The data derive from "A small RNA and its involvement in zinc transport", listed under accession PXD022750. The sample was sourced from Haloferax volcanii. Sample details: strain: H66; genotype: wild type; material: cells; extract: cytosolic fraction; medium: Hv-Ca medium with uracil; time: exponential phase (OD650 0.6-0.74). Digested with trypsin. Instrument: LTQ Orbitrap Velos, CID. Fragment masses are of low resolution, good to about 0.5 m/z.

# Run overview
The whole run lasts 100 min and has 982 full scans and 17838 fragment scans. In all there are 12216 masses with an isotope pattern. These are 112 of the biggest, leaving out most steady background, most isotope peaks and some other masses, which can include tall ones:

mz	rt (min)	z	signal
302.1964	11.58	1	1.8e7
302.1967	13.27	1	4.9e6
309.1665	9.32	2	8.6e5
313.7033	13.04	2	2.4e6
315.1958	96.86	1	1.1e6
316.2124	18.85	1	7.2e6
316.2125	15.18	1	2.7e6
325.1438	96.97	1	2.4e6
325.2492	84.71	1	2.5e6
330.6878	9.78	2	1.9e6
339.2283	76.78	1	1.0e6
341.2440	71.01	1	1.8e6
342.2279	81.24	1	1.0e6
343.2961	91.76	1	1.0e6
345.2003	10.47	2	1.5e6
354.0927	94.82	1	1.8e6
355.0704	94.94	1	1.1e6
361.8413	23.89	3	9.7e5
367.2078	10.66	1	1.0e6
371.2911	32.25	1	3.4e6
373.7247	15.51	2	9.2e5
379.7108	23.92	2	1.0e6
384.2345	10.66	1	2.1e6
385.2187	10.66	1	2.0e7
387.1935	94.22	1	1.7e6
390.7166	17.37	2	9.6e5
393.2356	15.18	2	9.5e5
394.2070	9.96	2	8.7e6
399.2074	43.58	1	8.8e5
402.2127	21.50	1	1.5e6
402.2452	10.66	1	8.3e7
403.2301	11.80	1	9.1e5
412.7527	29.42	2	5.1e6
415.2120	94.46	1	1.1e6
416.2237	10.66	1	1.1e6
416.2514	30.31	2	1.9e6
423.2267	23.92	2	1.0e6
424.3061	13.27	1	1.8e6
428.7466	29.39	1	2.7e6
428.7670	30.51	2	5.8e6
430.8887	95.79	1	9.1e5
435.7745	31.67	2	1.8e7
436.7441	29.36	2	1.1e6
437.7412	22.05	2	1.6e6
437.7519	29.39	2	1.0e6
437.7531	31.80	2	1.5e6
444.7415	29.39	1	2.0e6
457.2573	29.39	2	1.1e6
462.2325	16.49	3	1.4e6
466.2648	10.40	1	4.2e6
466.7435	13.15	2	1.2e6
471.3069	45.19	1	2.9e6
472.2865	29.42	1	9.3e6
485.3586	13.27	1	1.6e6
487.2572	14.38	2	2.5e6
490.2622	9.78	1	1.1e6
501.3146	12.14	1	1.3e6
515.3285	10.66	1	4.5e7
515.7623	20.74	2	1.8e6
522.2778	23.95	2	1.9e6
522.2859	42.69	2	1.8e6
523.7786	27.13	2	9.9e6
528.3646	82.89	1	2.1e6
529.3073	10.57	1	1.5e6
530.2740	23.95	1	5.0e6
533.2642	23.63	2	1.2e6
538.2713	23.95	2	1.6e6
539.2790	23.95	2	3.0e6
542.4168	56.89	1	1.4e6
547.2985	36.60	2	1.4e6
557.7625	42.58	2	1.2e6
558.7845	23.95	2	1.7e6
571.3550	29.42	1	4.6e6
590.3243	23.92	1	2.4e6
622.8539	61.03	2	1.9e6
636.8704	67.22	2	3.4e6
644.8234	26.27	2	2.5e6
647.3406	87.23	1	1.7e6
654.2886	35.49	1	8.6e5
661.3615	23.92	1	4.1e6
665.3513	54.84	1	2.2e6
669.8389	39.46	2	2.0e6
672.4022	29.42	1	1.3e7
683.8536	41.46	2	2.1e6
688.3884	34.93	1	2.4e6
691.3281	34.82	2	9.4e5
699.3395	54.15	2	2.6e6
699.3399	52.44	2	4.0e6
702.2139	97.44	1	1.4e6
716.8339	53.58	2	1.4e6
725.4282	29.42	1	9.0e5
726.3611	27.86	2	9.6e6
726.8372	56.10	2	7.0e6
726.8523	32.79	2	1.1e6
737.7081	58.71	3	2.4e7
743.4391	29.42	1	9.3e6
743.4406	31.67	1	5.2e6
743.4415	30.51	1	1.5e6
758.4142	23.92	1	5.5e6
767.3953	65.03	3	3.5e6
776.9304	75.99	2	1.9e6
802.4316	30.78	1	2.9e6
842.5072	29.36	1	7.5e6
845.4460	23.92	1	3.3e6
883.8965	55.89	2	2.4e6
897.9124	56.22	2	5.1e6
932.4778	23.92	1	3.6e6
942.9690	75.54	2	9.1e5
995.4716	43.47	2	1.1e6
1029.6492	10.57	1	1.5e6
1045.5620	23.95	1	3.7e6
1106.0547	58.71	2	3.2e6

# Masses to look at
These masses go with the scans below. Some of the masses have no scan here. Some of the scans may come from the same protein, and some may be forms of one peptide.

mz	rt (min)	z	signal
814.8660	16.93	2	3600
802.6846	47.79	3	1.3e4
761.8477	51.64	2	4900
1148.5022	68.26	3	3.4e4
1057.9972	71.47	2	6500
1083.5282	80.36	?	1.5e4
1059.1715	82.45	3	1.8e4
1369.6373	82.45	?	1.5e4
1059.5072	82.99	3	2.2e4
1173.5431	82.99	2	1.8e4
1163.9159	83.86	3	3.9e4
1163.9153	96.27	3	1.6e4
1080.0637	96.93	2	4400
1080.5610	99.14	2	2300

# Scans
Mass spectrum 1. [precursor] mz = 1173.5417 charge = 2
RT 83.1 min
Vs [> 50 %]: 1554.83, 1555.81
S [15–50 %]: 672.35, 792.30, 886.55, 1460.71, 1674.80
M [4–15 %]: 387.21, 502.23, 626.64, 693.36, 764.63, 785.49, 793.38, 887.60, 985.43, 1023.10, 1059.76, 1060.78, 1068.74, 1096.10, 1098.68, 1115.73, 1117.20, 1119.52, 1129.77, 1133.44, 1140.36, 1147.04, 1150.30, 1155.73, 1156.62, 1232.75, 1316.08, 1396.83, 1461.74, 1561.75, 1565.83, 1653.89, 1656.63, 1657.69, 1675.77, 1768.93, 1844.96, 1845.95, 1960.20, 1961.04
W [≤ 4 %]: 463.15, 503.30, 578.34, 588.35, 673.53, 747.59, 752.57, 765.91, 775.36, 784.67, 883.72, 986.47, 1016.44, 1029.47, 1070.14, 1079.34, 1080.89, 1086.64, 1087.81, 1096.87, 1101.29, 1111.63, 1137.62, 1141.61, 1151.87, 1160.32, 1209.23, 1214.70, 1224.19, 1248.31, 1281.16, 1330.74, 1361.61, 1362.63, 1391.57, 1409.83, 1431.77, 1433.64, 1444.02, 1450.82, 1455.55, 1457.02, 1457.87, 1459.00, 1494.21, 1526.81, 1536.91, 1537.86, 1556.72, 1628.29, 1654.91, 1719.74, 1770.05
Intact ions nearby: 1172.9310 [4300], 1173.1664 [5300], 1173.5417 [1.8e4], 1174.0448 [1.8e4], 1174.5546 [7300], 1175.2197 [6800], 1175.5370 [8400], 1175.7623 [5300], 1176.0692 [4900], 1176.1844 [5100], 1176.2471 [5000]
Best match: DWFEDVPDEDLVTLGIDPDR 99%
From: DNA-directed RNA polymerase subunit Rpo1N (rpoA1, D4GZX6)
Matched peaks: 387.21: y3 | 502.23: y4 | 672.35: y6 | 785.49: y7 | 886.55: y8 | 1098.68: y10 | 1457.87: y13 | 1554.83: y14 | 1653.89: y15 | 1768.93: y16 | 1023.10: y18^2+ | 578.34: b4 | 693.36: b5 | 792.30: b6 | 1133.44: b9 | 1361.61: b11 | 1460.71: b12 | 1561.75: b13 | 1674.80: b14 | 1844.96: b16 | 1537.86: y14-17 | 673.53: y6 M+1 | 793.38: b6 M+1 | 887.60: y8 M+1 | 1362.63: b11 M+1 | 1459.00: y13 M+1 | 1461.74: b12 M+1 | 1555.81: y14 M+1 | 1654.91: y15 M+1 | 1675.77: b14 M+1 | 1770.05: y16 M+1 | 1845.95: b16 M+1

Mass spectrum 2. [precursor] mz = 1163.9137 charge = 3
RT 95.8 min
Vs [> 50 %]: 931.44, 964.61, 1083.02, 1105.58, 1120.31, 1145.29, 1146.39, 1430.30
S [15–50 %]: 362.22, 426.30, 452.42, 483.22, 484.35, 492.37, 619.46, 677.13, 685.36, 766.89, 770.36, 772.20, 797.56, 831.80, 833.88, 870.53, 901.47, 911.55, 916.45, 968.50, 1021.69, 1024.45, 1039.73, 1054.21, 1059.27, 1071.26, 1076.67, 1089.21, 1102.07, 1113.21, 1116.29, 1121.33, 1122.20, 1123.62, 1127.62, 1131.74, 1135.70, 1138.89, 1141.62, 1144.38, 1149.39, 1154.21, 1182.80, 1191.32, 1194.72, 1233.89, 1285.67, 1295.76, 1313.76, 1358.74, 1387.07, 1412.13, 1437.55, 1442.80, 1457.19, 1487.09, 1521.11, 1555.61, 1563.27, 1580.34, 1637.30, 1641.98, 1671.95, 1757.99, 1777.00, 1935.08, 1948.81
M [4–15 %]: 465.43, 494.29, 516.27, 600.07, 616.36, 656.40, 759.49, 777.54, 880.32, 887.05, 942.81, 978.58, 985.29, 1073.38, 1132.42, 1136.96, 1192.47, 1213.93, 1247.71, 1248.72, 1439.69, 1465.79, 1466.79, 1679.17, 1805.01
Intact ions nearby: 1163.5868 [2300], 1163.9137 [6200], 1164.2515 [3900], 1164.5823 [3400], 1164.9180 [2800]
Best match: VGDTVSIEDGQLVQGTIDEDAVGAFGGEIVDALAK selected as M+1 45%; else VGDTVSIEDGQLVQ[+0.9840]GTIDEDAVGAFGGEIVDALAK 40%
The extra dalton could be deamidation or an isotope peak.
From: DNA-directed RNA polymerase subunit Rpo1N (rpoA1, D4GZX6)
Matched peaks for the leading candidate: 616.36: y6 | 1247.71: y13 | 766.89: y16^2+ | 831.80: y17^2+ | 1777.00: y18 | 1024.45: y21^2+ | 1194.72: y24^2+ | 1465.79: y29^2+ | 916.45: b9 | 1313.76: b13 | 1437.55: b29^2+ | 1487.09: b30^2+ | 1671.95: b34^2+ | 1285.67: a13 | 1248.72: y13 M+1

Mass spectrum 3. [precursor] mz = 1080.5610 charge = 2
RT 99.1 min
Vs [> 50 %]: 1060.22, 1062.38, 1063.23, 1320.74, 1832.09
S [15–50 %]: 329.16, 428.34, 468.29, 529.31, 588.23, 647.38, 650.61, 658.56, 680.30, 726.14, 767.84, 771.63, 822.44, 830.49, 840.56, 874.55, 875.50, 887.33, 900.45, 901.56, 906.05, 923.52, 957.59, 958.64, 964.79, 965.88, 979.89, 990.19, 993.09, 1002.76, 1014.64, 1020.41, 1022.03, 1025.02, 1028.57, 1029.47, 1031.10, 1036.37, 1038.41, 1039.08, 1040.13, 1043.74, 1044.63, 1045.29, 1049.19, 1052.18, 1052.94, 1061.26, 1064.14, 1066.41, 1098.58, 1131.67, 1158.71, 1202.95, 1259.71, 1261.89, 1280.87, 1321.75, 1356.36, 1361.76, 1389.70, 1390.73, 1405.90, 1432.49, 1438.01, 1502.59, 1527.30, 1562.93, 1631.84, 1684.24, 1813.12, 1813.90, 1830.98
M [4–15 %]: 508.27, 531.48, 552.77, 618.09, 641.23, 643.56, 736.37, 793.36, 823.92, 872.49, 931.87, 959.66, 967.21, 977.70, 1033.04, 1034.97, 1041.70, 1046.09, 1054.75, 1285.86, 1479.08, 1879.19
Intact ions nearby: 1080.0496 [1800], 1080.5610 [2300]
Best match: IQELIEIYEAGELESLPGR selected as M+1 75%; else IQ[+0.9840]ELIEIYEAGELESLPGR 10%
The extra dalton could be deamidation or an isotope peak.
From: DNA-directed RNA polymerase subunit Rpo1N (rpoA1, D4GZX6)
Matched peaks for the leading candidate: 329.16: y3 | 529.31: y5 | 658.56: y6 | 771.63: y7 | 900.45: y8 | 957.59: y9 | 1028.57: y10 | 1320.74: y12 | 1562.93: y14 | 1002.76: b8 | 1131.67: b9 | 1259.71: b11 | 1830.98: b16 | 822.44: b7-17 | 958.64: y9 M+1 | 1321.75: y12 M+1 | 1832.09: b16 M+1

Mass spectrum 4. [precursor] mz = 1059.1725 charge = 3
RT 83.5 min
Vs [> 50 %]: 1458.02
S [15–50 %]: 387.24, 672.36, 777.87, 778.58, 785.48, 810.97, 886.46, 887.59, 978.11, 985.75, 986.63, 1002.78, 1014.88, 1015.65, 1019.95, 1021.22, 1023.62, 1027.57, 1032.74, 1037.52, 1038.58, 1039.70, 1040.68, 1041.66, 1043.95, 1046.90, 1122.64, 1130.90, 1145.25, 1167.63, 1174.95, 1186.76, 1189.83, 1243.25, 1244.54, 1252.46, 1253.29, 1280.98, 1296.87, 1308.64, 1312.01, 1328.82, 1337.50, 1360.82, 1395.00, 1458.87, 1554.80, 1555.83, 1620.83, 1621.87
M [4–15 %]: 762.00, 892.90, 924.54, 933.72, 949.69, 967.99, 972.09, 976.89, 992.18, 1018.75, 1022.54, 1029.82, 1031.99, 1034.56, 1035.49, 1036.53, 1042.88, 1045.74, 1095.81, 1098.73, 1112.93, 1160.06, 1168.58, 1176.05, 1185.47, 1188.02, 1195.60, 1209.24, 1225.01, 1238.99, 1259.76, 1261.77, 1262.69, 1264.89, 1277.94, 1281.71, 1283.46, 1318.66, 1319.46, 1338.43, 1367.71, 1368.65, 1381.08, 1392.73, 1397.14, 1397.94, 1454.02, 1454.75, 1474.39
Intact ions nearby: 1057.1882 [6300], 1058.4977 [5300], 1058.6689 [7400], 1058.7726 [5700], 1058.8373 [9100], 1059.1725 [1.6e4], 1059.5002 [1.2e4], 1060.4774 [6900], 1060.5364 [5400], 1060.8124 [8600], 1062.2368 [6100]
Best match: LM[+15.9949]PSDIRDWFEDVPDEDLVTLGIDPDR selected as M+1 85%; else LMPSDIRDW[+15.9949]FEDVPDEDLVTLGIDPDR selected as M+1 5%
The doubt is over which residue is modified.
From: DNA-directed RNA polymerase subunit Rpo1N (rpoA1, D4GZX6)
Matched peaks for the leading candidate: 387.24: y3 | 672.36: y6 | 785.48: y7 | 886.46: y8 | 1098.73: y10 | 1554.80: y14 | 777.87: y14^2+ | 949.69: y17^2+ | 1458.02: y25^2+ | 1620.83: b13 | 810.97: b13^2+ | 1095.81: b18^2+ | 1145.25: b19^2+ | 1252.46: b21^2+ | 1337.50: b23^2+ | 1395.00: b24^2+ | 1186.76: b20-18^2+ | 1195.60: b20^2+ or y11-18 | 887.59: y8 M+1 | 1555.83: y14 M+1 | 1621.87: b13 M+1

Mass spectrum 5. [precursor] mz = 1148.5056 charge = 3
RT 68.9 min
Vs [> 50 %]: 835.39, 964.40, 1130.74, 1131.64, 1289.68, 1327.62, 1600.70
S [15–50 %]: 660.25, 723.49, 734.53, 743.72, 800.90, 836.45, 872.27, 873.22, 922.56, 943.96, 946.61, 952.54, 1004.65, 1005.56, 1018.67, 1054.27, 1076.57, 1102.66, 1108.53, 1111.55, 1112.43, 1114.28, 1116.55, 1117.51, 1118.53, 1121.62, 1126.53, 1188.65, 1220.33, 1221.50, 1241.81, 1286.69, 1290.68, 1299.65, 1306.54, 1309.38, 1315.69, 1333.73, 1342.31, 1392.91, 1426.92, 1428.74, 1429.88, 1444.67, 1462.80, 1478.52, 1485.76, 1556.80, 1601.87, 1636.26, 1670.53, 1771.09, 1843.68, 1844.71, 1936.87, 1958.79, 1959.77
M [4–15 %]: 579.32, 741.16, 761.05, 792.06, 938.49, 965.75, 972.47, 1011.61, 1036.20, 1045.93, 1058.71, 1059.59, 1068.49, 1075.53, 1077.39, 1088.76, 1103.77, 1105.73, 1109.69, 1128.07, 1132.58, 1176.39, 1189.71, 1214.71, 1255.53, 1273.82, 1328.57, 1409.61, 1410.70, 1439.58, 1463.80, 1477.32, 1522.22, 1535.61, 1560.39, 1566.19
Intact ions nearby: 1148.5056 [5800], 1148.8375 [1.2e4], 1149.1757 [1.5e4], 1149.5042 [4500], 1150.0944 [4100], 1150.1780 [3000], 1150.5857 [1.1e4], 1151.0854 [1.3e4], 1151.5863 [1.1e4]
Best match: IAEAM[+15.9949]QPDPDDEDDEGVDPVTLANETGLDAER 90%
From: DNA-directed RNA polymerase subunit Rpo1N (rpoA1, D4GZX6)
Matched peaks: 1075.53: y10 | 1188.65: y11 | 1289.68: y12 | 1485.76: y14 | 1600.70: y15 | 800.90: y15^2+ | 943.96: y18^2+ | 1058.71: y20^2+ | 1286.69: y24^2+ | 872.27: b8 | 1843.68: b17 | 922.56: b17^2+ | 1958.79: b18 | 1342.31: b25^2+ | 1535.61: b29^2+ | 1670.53: b15-17 | 660.25: y6 or b6 | 1392.91: y26^2+ or b26^2+ | 1189.71: y11 M+1 | 1290.68: y12 M+1 | 1601.87: y15 M+1 | 1844.71: b17 M+1 | 1959.77: b18 M+1

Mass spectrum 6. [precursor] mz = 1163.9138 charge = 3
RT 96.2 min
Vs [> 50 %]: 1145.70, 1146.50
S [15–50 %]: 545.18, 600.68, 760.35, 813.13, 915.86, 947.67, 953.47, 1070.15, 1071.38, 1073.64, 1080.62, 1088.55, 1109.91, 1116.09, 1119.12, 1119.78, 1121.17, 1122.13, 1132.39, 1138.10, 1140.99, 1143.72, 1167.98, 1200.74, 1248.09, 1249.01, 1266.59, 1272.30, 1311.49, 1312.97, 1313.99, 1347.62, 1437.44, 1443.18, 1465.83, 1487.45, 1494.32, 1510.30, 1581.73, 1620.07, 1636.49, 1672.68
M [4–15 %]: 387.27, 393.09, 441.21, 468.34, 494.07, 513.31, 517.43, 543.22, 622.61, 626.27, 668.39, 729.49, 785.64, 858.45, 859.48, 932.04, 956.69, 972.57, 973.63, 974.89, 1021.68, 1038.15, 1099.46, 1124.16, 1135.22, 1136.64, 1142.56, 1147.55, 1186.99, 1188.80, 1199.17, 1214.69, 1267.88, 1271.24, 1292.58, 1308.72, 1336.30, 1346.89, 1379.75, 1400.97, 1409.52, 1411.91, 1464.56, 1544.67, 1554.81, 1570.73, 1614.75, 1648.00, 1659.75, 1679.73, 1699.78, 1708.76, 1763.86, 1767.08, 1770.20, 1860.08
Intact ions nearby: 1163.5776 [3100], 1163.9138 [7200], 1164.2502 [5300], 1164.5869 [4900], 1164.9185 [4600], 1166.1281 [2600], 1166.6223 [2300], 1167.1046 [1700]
Best match: VGDTVSIEDGQLVQGTIDEDAVGAFGGEIVDALAK selected as M+1 85%
From: DNA-directed RNA polymerase subunit Rpo1N (rpoA1, D4GZX6)
Matched peaks: 517.43: y5 | 915.86: y9 | 1119.78: y11 | 1248.09: y13 | 1346.89: y14 | 1409.52: y28^2+ | 973.63: b10 | 1214.69: b12 | 1313.99: b13 | 1437.44: b29^2+ | 1544.67: b31^2+ | 1636.49: b33^2+ | 1249.01: y13 M+1

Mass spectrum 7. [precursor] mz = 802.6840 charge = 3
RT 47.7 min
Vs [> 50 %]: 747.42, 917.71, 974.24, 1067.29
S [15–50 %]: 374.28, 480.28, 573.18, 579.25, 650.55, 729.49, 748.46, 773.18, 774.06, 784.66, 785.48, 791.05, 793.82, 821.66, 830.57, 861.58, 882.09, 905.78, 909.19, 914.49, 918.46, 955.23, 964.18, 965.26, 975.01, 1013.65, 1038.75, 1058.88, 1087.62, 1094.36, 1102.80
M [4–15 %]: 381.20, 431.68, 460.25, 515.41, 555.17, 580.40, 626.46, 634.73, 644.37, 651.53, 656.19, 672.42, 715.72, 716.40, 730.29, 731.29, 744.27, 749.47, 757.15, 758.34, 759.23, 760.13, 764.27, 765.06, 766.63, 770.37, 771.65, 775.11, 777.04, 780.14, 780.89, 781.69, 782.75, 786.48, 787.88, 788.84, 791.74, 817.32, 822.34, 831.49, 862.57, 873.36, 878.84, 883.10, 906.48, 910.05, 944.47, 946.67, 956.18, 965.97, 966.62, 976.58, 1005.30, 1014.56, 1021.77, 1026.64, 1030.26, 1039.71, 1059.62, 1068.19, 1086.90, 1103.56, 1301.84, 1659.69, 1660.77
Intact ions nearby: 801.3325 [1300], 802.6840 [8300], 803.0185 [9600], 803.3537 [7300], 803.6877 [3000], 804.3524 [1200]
Best match: DSAGEIAEDHFEEDNPAVVM[+15.9949]SK 99%
From: DNA-directed RNA polymerase subunit Rpo1N (rpoA1, D4GZX6)
Matched peaks: 381.20: y3 | 480.28: y4 | 579.25: y5 | 747.42: y7 | 374.28: y7^2+ | 861.58: y8 | 976.58: y9 | 817.32: y14^2+ | 882.09: y15^2+ | 917.71: y16^2+ | 974.24: y17^2+ | 1038.75: y18^2+ | 1067.29: y19^2+ | 1102.80: y20^2+ | 460.25: b5 | 573.18: b6 | 644.37: b7 | 715.72: b13^2+ | 1659.69: b15 | 830.57: b15^2+ | 878.84: b16^2+ | 914.49: b17^2+ | 964.18: b18^2+ | 1013.65: b19^2+ | 1086.90: b20^2+ | 555.17: b6-18 | 773.18: b8 or b14^2+ | 580.40: y5 M+1 | 748.46: y7 M+1 | 862.57: y8 M+1 | 1660.77: b15 M+1

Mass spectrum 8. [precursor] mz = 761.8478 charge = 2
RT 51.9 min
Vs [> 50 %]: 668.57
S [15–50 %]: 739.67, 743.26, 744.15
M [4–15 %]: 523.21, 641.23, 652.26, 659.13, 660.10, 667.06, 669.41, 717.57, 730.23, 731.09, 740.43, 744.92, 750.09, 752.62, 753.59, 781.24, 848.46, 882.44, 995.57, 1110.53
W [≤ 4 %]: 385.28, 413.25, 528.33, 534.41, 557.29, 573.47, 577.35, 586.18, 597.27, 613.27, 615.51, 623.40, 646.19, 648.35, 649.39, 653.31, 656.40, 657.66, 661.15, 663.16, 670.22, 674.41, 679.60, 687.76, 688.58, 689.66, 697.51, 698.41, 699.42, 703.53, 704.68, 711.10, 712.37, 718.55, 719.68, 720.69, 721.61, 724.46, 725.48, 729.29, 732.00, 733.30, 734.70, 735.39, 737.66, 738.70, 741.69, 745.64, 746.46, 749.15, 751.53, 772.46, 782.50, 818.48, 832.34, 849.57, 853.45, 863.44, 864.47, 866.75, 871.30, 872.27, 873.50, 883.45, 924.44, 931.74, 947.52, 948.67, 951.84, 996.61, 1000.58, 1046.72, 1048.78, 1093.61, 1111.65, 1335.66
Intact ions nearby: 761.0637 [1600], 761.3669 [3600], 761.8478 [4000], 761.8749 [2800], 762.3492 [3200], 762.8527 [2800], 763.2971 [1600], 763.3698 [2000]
Best match: ALDLDLTEEDM[+15.9949]NK 99%
From: DNA-directed RNA polymerase subunit Rpo1N (rpoA1, D4GZX6)
Matched peaks: 523.21: y4 | 652.26: y5 | 781.24: y6 | 882.44: y7 | 995.57: y8 | 1110.53: y9 | 528.33: b5 | 641.23: b6 | 871.30: b8 | 1000.58: b9 | 853.45: b8-18 | 385.28: a4 | 752.62: precursor-18^2+ | 653.31: y5 M+1 | 883.45: y7 M+1 | 996.61: y8 M+1 | 1111.65: y9 M+1

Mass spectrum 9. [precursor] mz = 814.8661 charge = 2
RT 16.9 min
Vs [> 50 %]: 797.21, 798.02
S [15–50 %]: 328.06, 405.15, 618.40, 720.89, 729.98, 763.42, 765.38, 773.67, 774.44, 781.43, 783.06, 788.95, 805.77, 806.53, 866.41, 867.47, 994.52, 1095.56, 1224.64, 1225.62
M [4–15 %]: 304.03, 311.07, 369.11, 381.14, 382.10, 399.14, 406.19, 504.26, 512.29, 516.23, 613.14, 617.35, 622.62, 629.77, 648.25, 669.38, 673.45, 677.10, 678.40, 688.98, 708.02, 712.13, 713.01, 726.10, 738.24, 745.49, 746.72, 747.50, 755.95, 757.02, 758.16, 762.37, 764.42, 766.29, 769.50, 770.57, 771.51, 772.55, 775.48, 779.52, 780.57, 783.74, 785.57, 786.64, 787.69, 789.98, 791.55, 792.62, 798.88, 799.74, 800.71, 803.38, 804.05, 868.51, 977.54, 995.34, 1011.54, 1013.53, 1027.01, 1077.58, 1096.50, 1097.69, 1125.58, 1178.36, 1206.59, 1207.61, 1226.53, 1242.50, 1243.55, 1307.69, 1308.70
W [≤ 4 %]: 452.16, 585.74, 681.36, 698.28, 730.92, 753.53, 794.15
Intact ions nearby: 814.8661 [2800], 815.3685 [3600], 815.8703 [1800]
Best match: VASEM[+15.9949]TQTM[+15.9949]NVTER 99%
From: DNA-directed RNA polymerase subunit Rpo1N (rpoA1, D4GZX6)
Matched peaks: 405.15: y3 | 504.26: y4 | 618.40: y5 | 765.38: y6 | 866.41: y7 | 994.52: y8 | 1095.56: y9 | 1242.50: y10 | 729.98: y12^2+ | 763.42: b7 | 1011.54: b9 | 1125.58: b10 | 1224.64: b11 | 977.54: y8-17 | 1077.58: y9-18 | 516.23: b5-18 | 617.35: b6-18 | 1206.59: b11-18 | 1207.61: b11-17 | 1307.69: b12-18 | 805.77: precursor-18^2+ | 406.19: y3 M+1 | 764.42: b7 M+1 | 766.29: y6 M+1 | 867.47: y7 M+1 | 995.34: y8 M+1 | 1096.50: y9 M+1 | 1243.55: y10 M+1

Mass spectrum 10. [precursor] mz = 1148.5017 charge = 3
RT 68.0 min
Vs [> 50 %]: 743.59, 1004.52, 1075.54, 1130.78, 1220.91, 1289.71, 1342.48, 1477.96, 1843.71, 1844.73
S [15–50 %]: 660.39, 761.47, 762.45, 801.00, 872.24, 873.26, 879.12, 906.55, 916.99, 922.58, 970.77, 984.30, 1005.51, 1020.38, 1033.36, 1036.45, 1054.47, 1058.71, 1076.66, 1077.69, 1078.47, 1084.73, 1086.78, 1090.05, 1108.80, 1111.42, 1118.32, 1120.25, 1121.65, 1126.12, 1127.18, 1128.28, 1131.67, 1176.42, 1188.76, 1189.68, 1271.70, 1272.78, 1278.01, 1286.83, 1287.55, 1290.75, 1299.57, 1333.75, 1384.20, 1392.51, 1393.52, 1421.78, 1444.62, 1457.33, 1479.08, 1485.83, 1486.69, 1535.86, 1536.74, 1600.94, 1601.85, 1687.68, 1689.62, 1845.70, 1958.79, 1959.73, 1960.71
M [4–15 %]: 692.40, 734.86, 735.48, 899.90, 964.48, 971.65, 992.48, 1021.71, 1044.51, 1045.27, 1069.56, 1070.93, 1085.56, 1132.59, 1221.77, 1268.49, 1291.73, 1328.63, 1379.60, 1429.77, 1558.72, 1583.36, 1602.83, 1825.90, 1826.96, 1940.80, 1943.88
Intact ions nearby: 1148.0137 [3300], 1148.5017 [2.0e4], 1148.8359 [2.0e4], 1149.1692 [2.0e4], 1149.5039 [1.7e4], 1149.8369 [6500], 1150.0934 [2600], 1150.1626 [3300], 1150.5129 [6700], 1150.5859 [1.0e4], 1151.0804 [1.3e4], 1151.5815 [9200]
Same precursor as scan 5. Shared peaks include that scan's y10, y11, y12, y14, y15, y15^2+, y20^2+ and y24^2+.
Best match: IAEAM[+15.9949]QPDPDDEDDEGVDPVTLANETGLDAER 90%
From: DNA-directed RNA polymerase subunit Rpo1N (rpoA1, D4GZX6)
Matched peaks: 761.47: y7 | 1004.52: y9 | 1075.54: y10 | 1188.76: y11 | 1289.71: y12 | 1485.83: y14 | 743.59: y14^2+ | 1600.94: y15 | 801.00: y15^2+ | 879.12: y17^2+ | 1058.71: y20^2+ | 1286.83: y24^2+ | 1328.63: b12 | 1558.72: b14 | 1687.68: b15 | 1843.71: b17 | 922.58: b17^2+ | 1958.79: b18 | 1128.28: b21^2+ | 1220.91: b23^2+ | 1342.48: b25^2+ | 1477.96: b28^2+ | 1271.70: y12-18 | 1940.80: b18-18 | 660.39: y6 or b6 | 1392.51: y26^2+ or b26^2+ | 762.45: y7 M+1 | 1005.51: y9 M+1 | 1076.66: y10 M+1 | 1189.68: y11 M+1 | 1290.75: y12 M+1 | 1486.69: y14 M+1 | 1601.85: y15 M+1 | 1844.73: b17 M+1

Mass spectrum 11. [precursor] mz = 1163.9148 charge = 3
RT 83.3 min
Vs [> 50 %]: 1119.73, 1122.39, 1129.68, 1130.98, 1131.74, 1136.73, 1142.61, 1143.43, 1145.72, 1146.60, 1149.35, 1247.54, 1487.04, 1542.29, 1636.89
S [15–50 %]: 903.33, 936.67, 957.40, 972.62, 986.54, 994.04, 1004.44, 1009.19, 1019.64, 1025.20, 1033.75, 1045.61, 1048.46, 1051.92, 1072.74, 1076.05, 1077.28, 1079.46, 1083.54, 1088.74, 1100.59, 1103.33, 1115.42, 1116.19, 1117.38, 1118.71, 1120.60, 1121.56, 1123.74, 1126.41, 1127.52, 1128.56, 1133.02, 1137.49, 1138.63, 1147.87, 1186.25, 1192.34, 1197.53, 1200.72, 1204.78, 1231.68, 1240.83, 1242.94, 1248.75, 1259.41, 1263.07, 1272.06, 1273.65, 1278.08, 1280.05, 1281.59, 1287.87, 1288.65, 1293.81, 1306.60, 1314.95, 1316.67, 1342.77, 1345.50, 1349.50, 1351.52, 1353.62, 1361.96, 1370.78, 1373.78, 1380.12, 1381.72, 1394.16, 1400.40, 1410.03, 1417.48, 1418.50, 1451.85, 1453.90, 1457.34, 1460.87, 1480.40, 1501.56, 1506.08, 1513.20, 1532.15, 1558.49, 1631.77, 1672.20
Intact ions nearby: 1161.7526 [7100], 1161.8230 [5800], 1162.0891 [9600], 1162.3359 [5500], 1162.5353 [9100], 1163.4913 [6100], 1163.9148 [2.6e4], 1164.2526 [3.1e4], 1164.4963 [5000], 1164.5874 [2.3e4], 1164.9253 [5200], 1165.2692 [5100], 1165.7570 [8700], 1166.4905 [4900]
Best match: VGDTVSIEDGQLVQGTIDEDAVGAFGGEIVDALAK selected as M+1 30%; else VGDTVSIEDGQLVQ[+0.9840]GTIDEDAVGAFGGEIVDALAK 10%; else VGDTVSIEDGQ[+0.9840]LVQGTIDEDAVGAFGGEIVDALAK 5%
From: DNA-directed RNA polymerase subunit Rpo1N (rpoA1, D4GZX6), if the peptide is right
Matched peaks for the leading candidate: 972.62: y10 | 1119.73: y11 | 1247.54: y13 | 1088.74: y22^2+ | 1121.56: b22^2+ | 1487.04: b30^2+ | 1672.20: b34^2+ | 1083.54: b11-18 | 1120.60: y11 M+1

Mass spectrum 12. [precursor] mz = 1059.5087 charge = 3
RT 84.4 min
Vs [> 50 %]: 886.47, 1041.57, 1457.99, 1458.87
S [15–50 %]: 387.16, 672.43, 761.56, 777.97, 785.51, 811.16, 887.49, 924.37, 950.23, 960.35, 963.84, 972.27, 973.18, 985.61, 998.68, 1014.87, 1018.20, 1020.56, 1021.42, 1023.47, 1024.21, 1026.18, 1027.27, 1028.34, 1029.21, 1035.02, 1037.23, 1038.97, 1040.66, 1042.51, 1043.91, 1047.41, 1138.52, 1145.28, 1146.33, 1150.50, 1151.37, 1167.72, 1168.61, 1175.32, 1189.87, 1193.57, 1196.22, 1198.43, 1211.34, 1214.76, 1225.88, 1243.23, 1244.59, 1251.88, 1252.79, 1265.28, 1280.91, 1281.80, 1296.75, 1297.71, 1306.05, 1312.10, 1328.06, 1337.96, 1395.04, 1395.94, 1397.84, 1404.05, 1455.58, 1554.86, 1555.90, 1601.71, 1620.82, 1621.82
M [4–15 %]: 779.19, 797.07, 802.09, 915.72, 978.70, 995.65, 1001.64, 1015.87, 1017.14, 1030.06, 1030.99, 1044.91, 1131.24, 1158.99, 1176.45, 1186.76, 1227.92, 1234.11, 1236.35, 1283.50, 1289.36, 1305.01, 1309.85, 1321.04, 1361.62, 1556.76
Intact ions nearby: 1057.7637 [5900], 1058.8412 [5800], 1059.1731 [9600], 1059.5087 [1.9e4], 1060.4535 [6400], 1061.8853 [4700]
Best match: LM[+15.9949]PSDIRDWFEDVPDEDLVTLGIDPDR selected as M+2 85%
From: DNA-directed RNA polymerase subunit Rpo1N (rpoA1, D4GZX6)
Matched peaks: 387.16: y3 | 672.43: y6 | 785.51: y7 | 886.47: y8 | 985.61: y9 | 1554.86: y14 | 777.97: y14^2+ | 1251.88: y21^2+ | 1457.99: y25^2+ | 761.56: b12^2+ | 1620.82: b13 | 811.16: b13^2+ | 1038.97: b17^2+ | 1145.28: b19^2+ | 1280.91: b22^2+ | 1395.04: b24^2+ | 802.09: b13-18^2+ | 1186.76: b20-18^2+ | 887.49: y8 M+1 | 1555.90: y14 M+1 | 1621.82: b13 M+1

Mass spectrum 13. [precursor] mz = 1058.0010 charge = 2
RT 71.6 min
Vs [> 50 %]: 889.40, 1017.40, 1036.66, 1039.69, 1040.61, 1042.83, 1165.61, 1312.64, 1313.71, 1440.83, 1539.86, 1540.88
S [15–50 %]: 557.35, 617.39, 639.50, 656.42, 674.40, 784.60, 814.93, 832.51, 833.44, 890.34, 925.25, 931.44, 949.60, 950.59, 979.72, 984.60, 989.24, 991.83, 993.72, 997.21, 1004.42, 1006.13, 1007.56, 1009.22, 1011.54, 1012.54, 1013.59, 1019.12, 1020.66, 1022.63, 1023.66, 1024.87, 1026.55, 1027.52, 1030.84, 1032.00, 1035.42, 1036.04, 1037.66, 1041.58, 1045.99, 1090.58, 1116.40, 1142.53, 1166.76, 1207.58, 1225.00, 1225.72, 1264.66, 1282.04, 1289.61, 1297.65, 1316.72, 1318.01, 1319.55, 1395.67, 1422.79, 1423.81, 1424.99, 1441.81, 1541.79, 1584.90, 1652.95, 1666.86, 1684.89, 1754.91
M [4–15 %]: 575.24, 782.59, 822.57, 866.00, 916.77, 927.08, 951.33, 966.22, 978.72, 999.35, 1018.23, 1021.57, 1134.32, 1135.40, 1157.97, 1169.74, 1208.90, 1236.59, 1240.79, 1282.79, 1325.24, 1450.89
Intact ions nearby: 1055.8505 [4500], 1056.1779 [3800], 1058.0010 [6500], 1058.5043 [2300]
Best match: DTSGTIVQFEFGEDGTSPVK selected as M+1 90%
From: DNA-directed RNA polymerase subunit Rpo1N (rpoA1, D4GZX6)
Matched peaks: 832.51: y8 | 889.40: y9 | 1036.66: y10 | 1165.61: y11 | 1312.64: y12 | 1440.83: y13 | 1539.86: y14 | 1652.95: y15 | 575.24: b6 | 674.40: b7 | 949.60: b9 | 1225.72: b11 | 1282.79: b12 | 1684.89: b16 | 557.35: b6-18 | 656.42: b7-18 | 784.60: b8-18 | 931.44: b9-18 | 1207.58: b11-18 | 1264.66: b12-18 | 1666.86: b16-18 | 1754.91: b17-17 | 833.44: y8 M+1 | 890.34: y9 M+1 | 950.59: b9 M+1 | 1037.66: y10 M+1 | 1166.76: y11 M+1 | 1313.71: y12 M+1 | 1441.81: y13 M+1 | 1540.88: y14 M+1

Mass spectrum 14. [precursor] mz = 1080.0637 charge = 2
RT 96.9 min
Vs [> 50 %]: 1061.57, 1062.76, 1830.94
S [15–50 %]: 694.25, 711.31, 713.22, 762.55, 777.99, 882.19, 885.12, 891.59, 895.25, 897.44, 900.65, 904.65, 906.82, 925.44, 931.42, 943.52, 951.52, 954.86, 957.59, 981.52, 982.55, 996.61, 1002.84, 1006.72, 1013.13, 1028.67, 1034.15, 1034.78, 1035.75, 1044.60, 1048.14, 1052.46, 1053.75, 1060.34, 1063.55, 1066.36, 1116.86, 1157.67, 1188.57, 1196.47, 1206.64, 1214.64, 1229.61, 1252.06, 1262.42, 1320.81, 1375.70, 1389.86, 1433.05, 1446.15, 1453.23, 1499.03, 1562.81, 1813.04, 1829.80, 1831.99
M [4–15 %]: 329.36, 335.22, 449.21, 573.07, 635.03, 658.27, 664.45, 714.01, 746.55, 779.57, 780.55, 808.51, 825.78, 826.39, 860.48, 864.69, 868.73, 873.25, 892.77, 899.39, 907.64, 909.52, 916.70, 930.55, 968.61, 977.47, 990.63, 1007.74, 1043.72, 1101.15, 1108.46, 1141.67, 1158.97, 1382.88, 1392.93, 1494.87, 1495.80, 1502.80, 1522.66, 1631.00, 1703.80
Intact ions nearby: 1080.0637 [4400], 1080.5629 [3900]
Best match: IQELIEIYEAGELESLPGR 90%
From: DNA-directed RNA polymerase subunit Rpo1N (rpoA1, D4GZX6)
Matched peaks: 329.36: y3 | 900.65: y8 | 957.59: y9 | 1028.67: y10 | 1157.67: y11 | 1320.81: y12 | 1562.81: y14 | 895.25: y16^2+ | 1631.00: b14 | 1830.94: b16 | 1813.04: b16-18 | 1831.99: b16 M+1

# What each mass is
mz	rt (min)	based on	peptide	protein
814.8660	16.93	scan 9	VASEM[+15.9949]TQTM[+15.9949]NVTER	rpoA1
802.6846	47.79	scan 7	DSAGEIAEDHFEEDNPAVVM[+15.9949]SK	rpoA1
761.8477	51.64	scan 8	ALDLDLTEEDM[+15.9949]NK	rpoA1
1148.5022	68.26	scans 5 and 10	IAEAM[+15.9949]QPDPDDEDDEGVDPVTLANETGLDAER	rpoA1
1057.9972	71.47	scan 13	DTSGTIVQFEFGEDGTSPVK selected as M+1	rpoA1
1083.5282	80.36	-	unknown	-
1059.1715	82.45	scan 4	LM[+15.9949]PSDIRDWFEDVPDEDLVTLGIDPDR selected as M+1 (site uncertain)	rpoA1
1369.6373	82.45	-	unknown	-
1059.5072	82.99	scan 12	LM[+15.9949]PSDIRDWFEDVPDEDLVTLGIDPDR selected as M+2	rpoA1
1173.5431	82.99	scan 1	DWFEDVPDEDLVTLGIDPDR	rpoA1
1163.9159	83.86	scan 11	VGDTVSIEDGQLVQGTIDEDAVGAFGGEIVDALAK selected as M+1 (only a guess)	rpoA1, if the peptide is right
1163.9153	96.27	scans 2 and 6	VGDTVSIEDGQLVQGTIDEDAVGAFGGEIVDALAK selected as M+1	rpoA1
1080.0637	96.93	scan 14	IQELIEIYEAGELESLPGR	rpoA1
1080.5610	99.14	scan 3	IQELIEIYEAGELESLPGR selected as M+1 (uncertain)	rpoA1

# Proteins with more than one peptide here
- Scans 1, 2, 3, 4, 5, 6, 7, 8, 9, 10, 12, 13 and 14: 9 peptides of DNA-directed RNA polymerase subunit Rpo1N (rpoA1, D4GZX6). These scans cover residues 181-212, 234-273, 415-428, 640-674, 729-747, 766-787 and 897-916 of its 976 residues. Scan 11 may belong here too.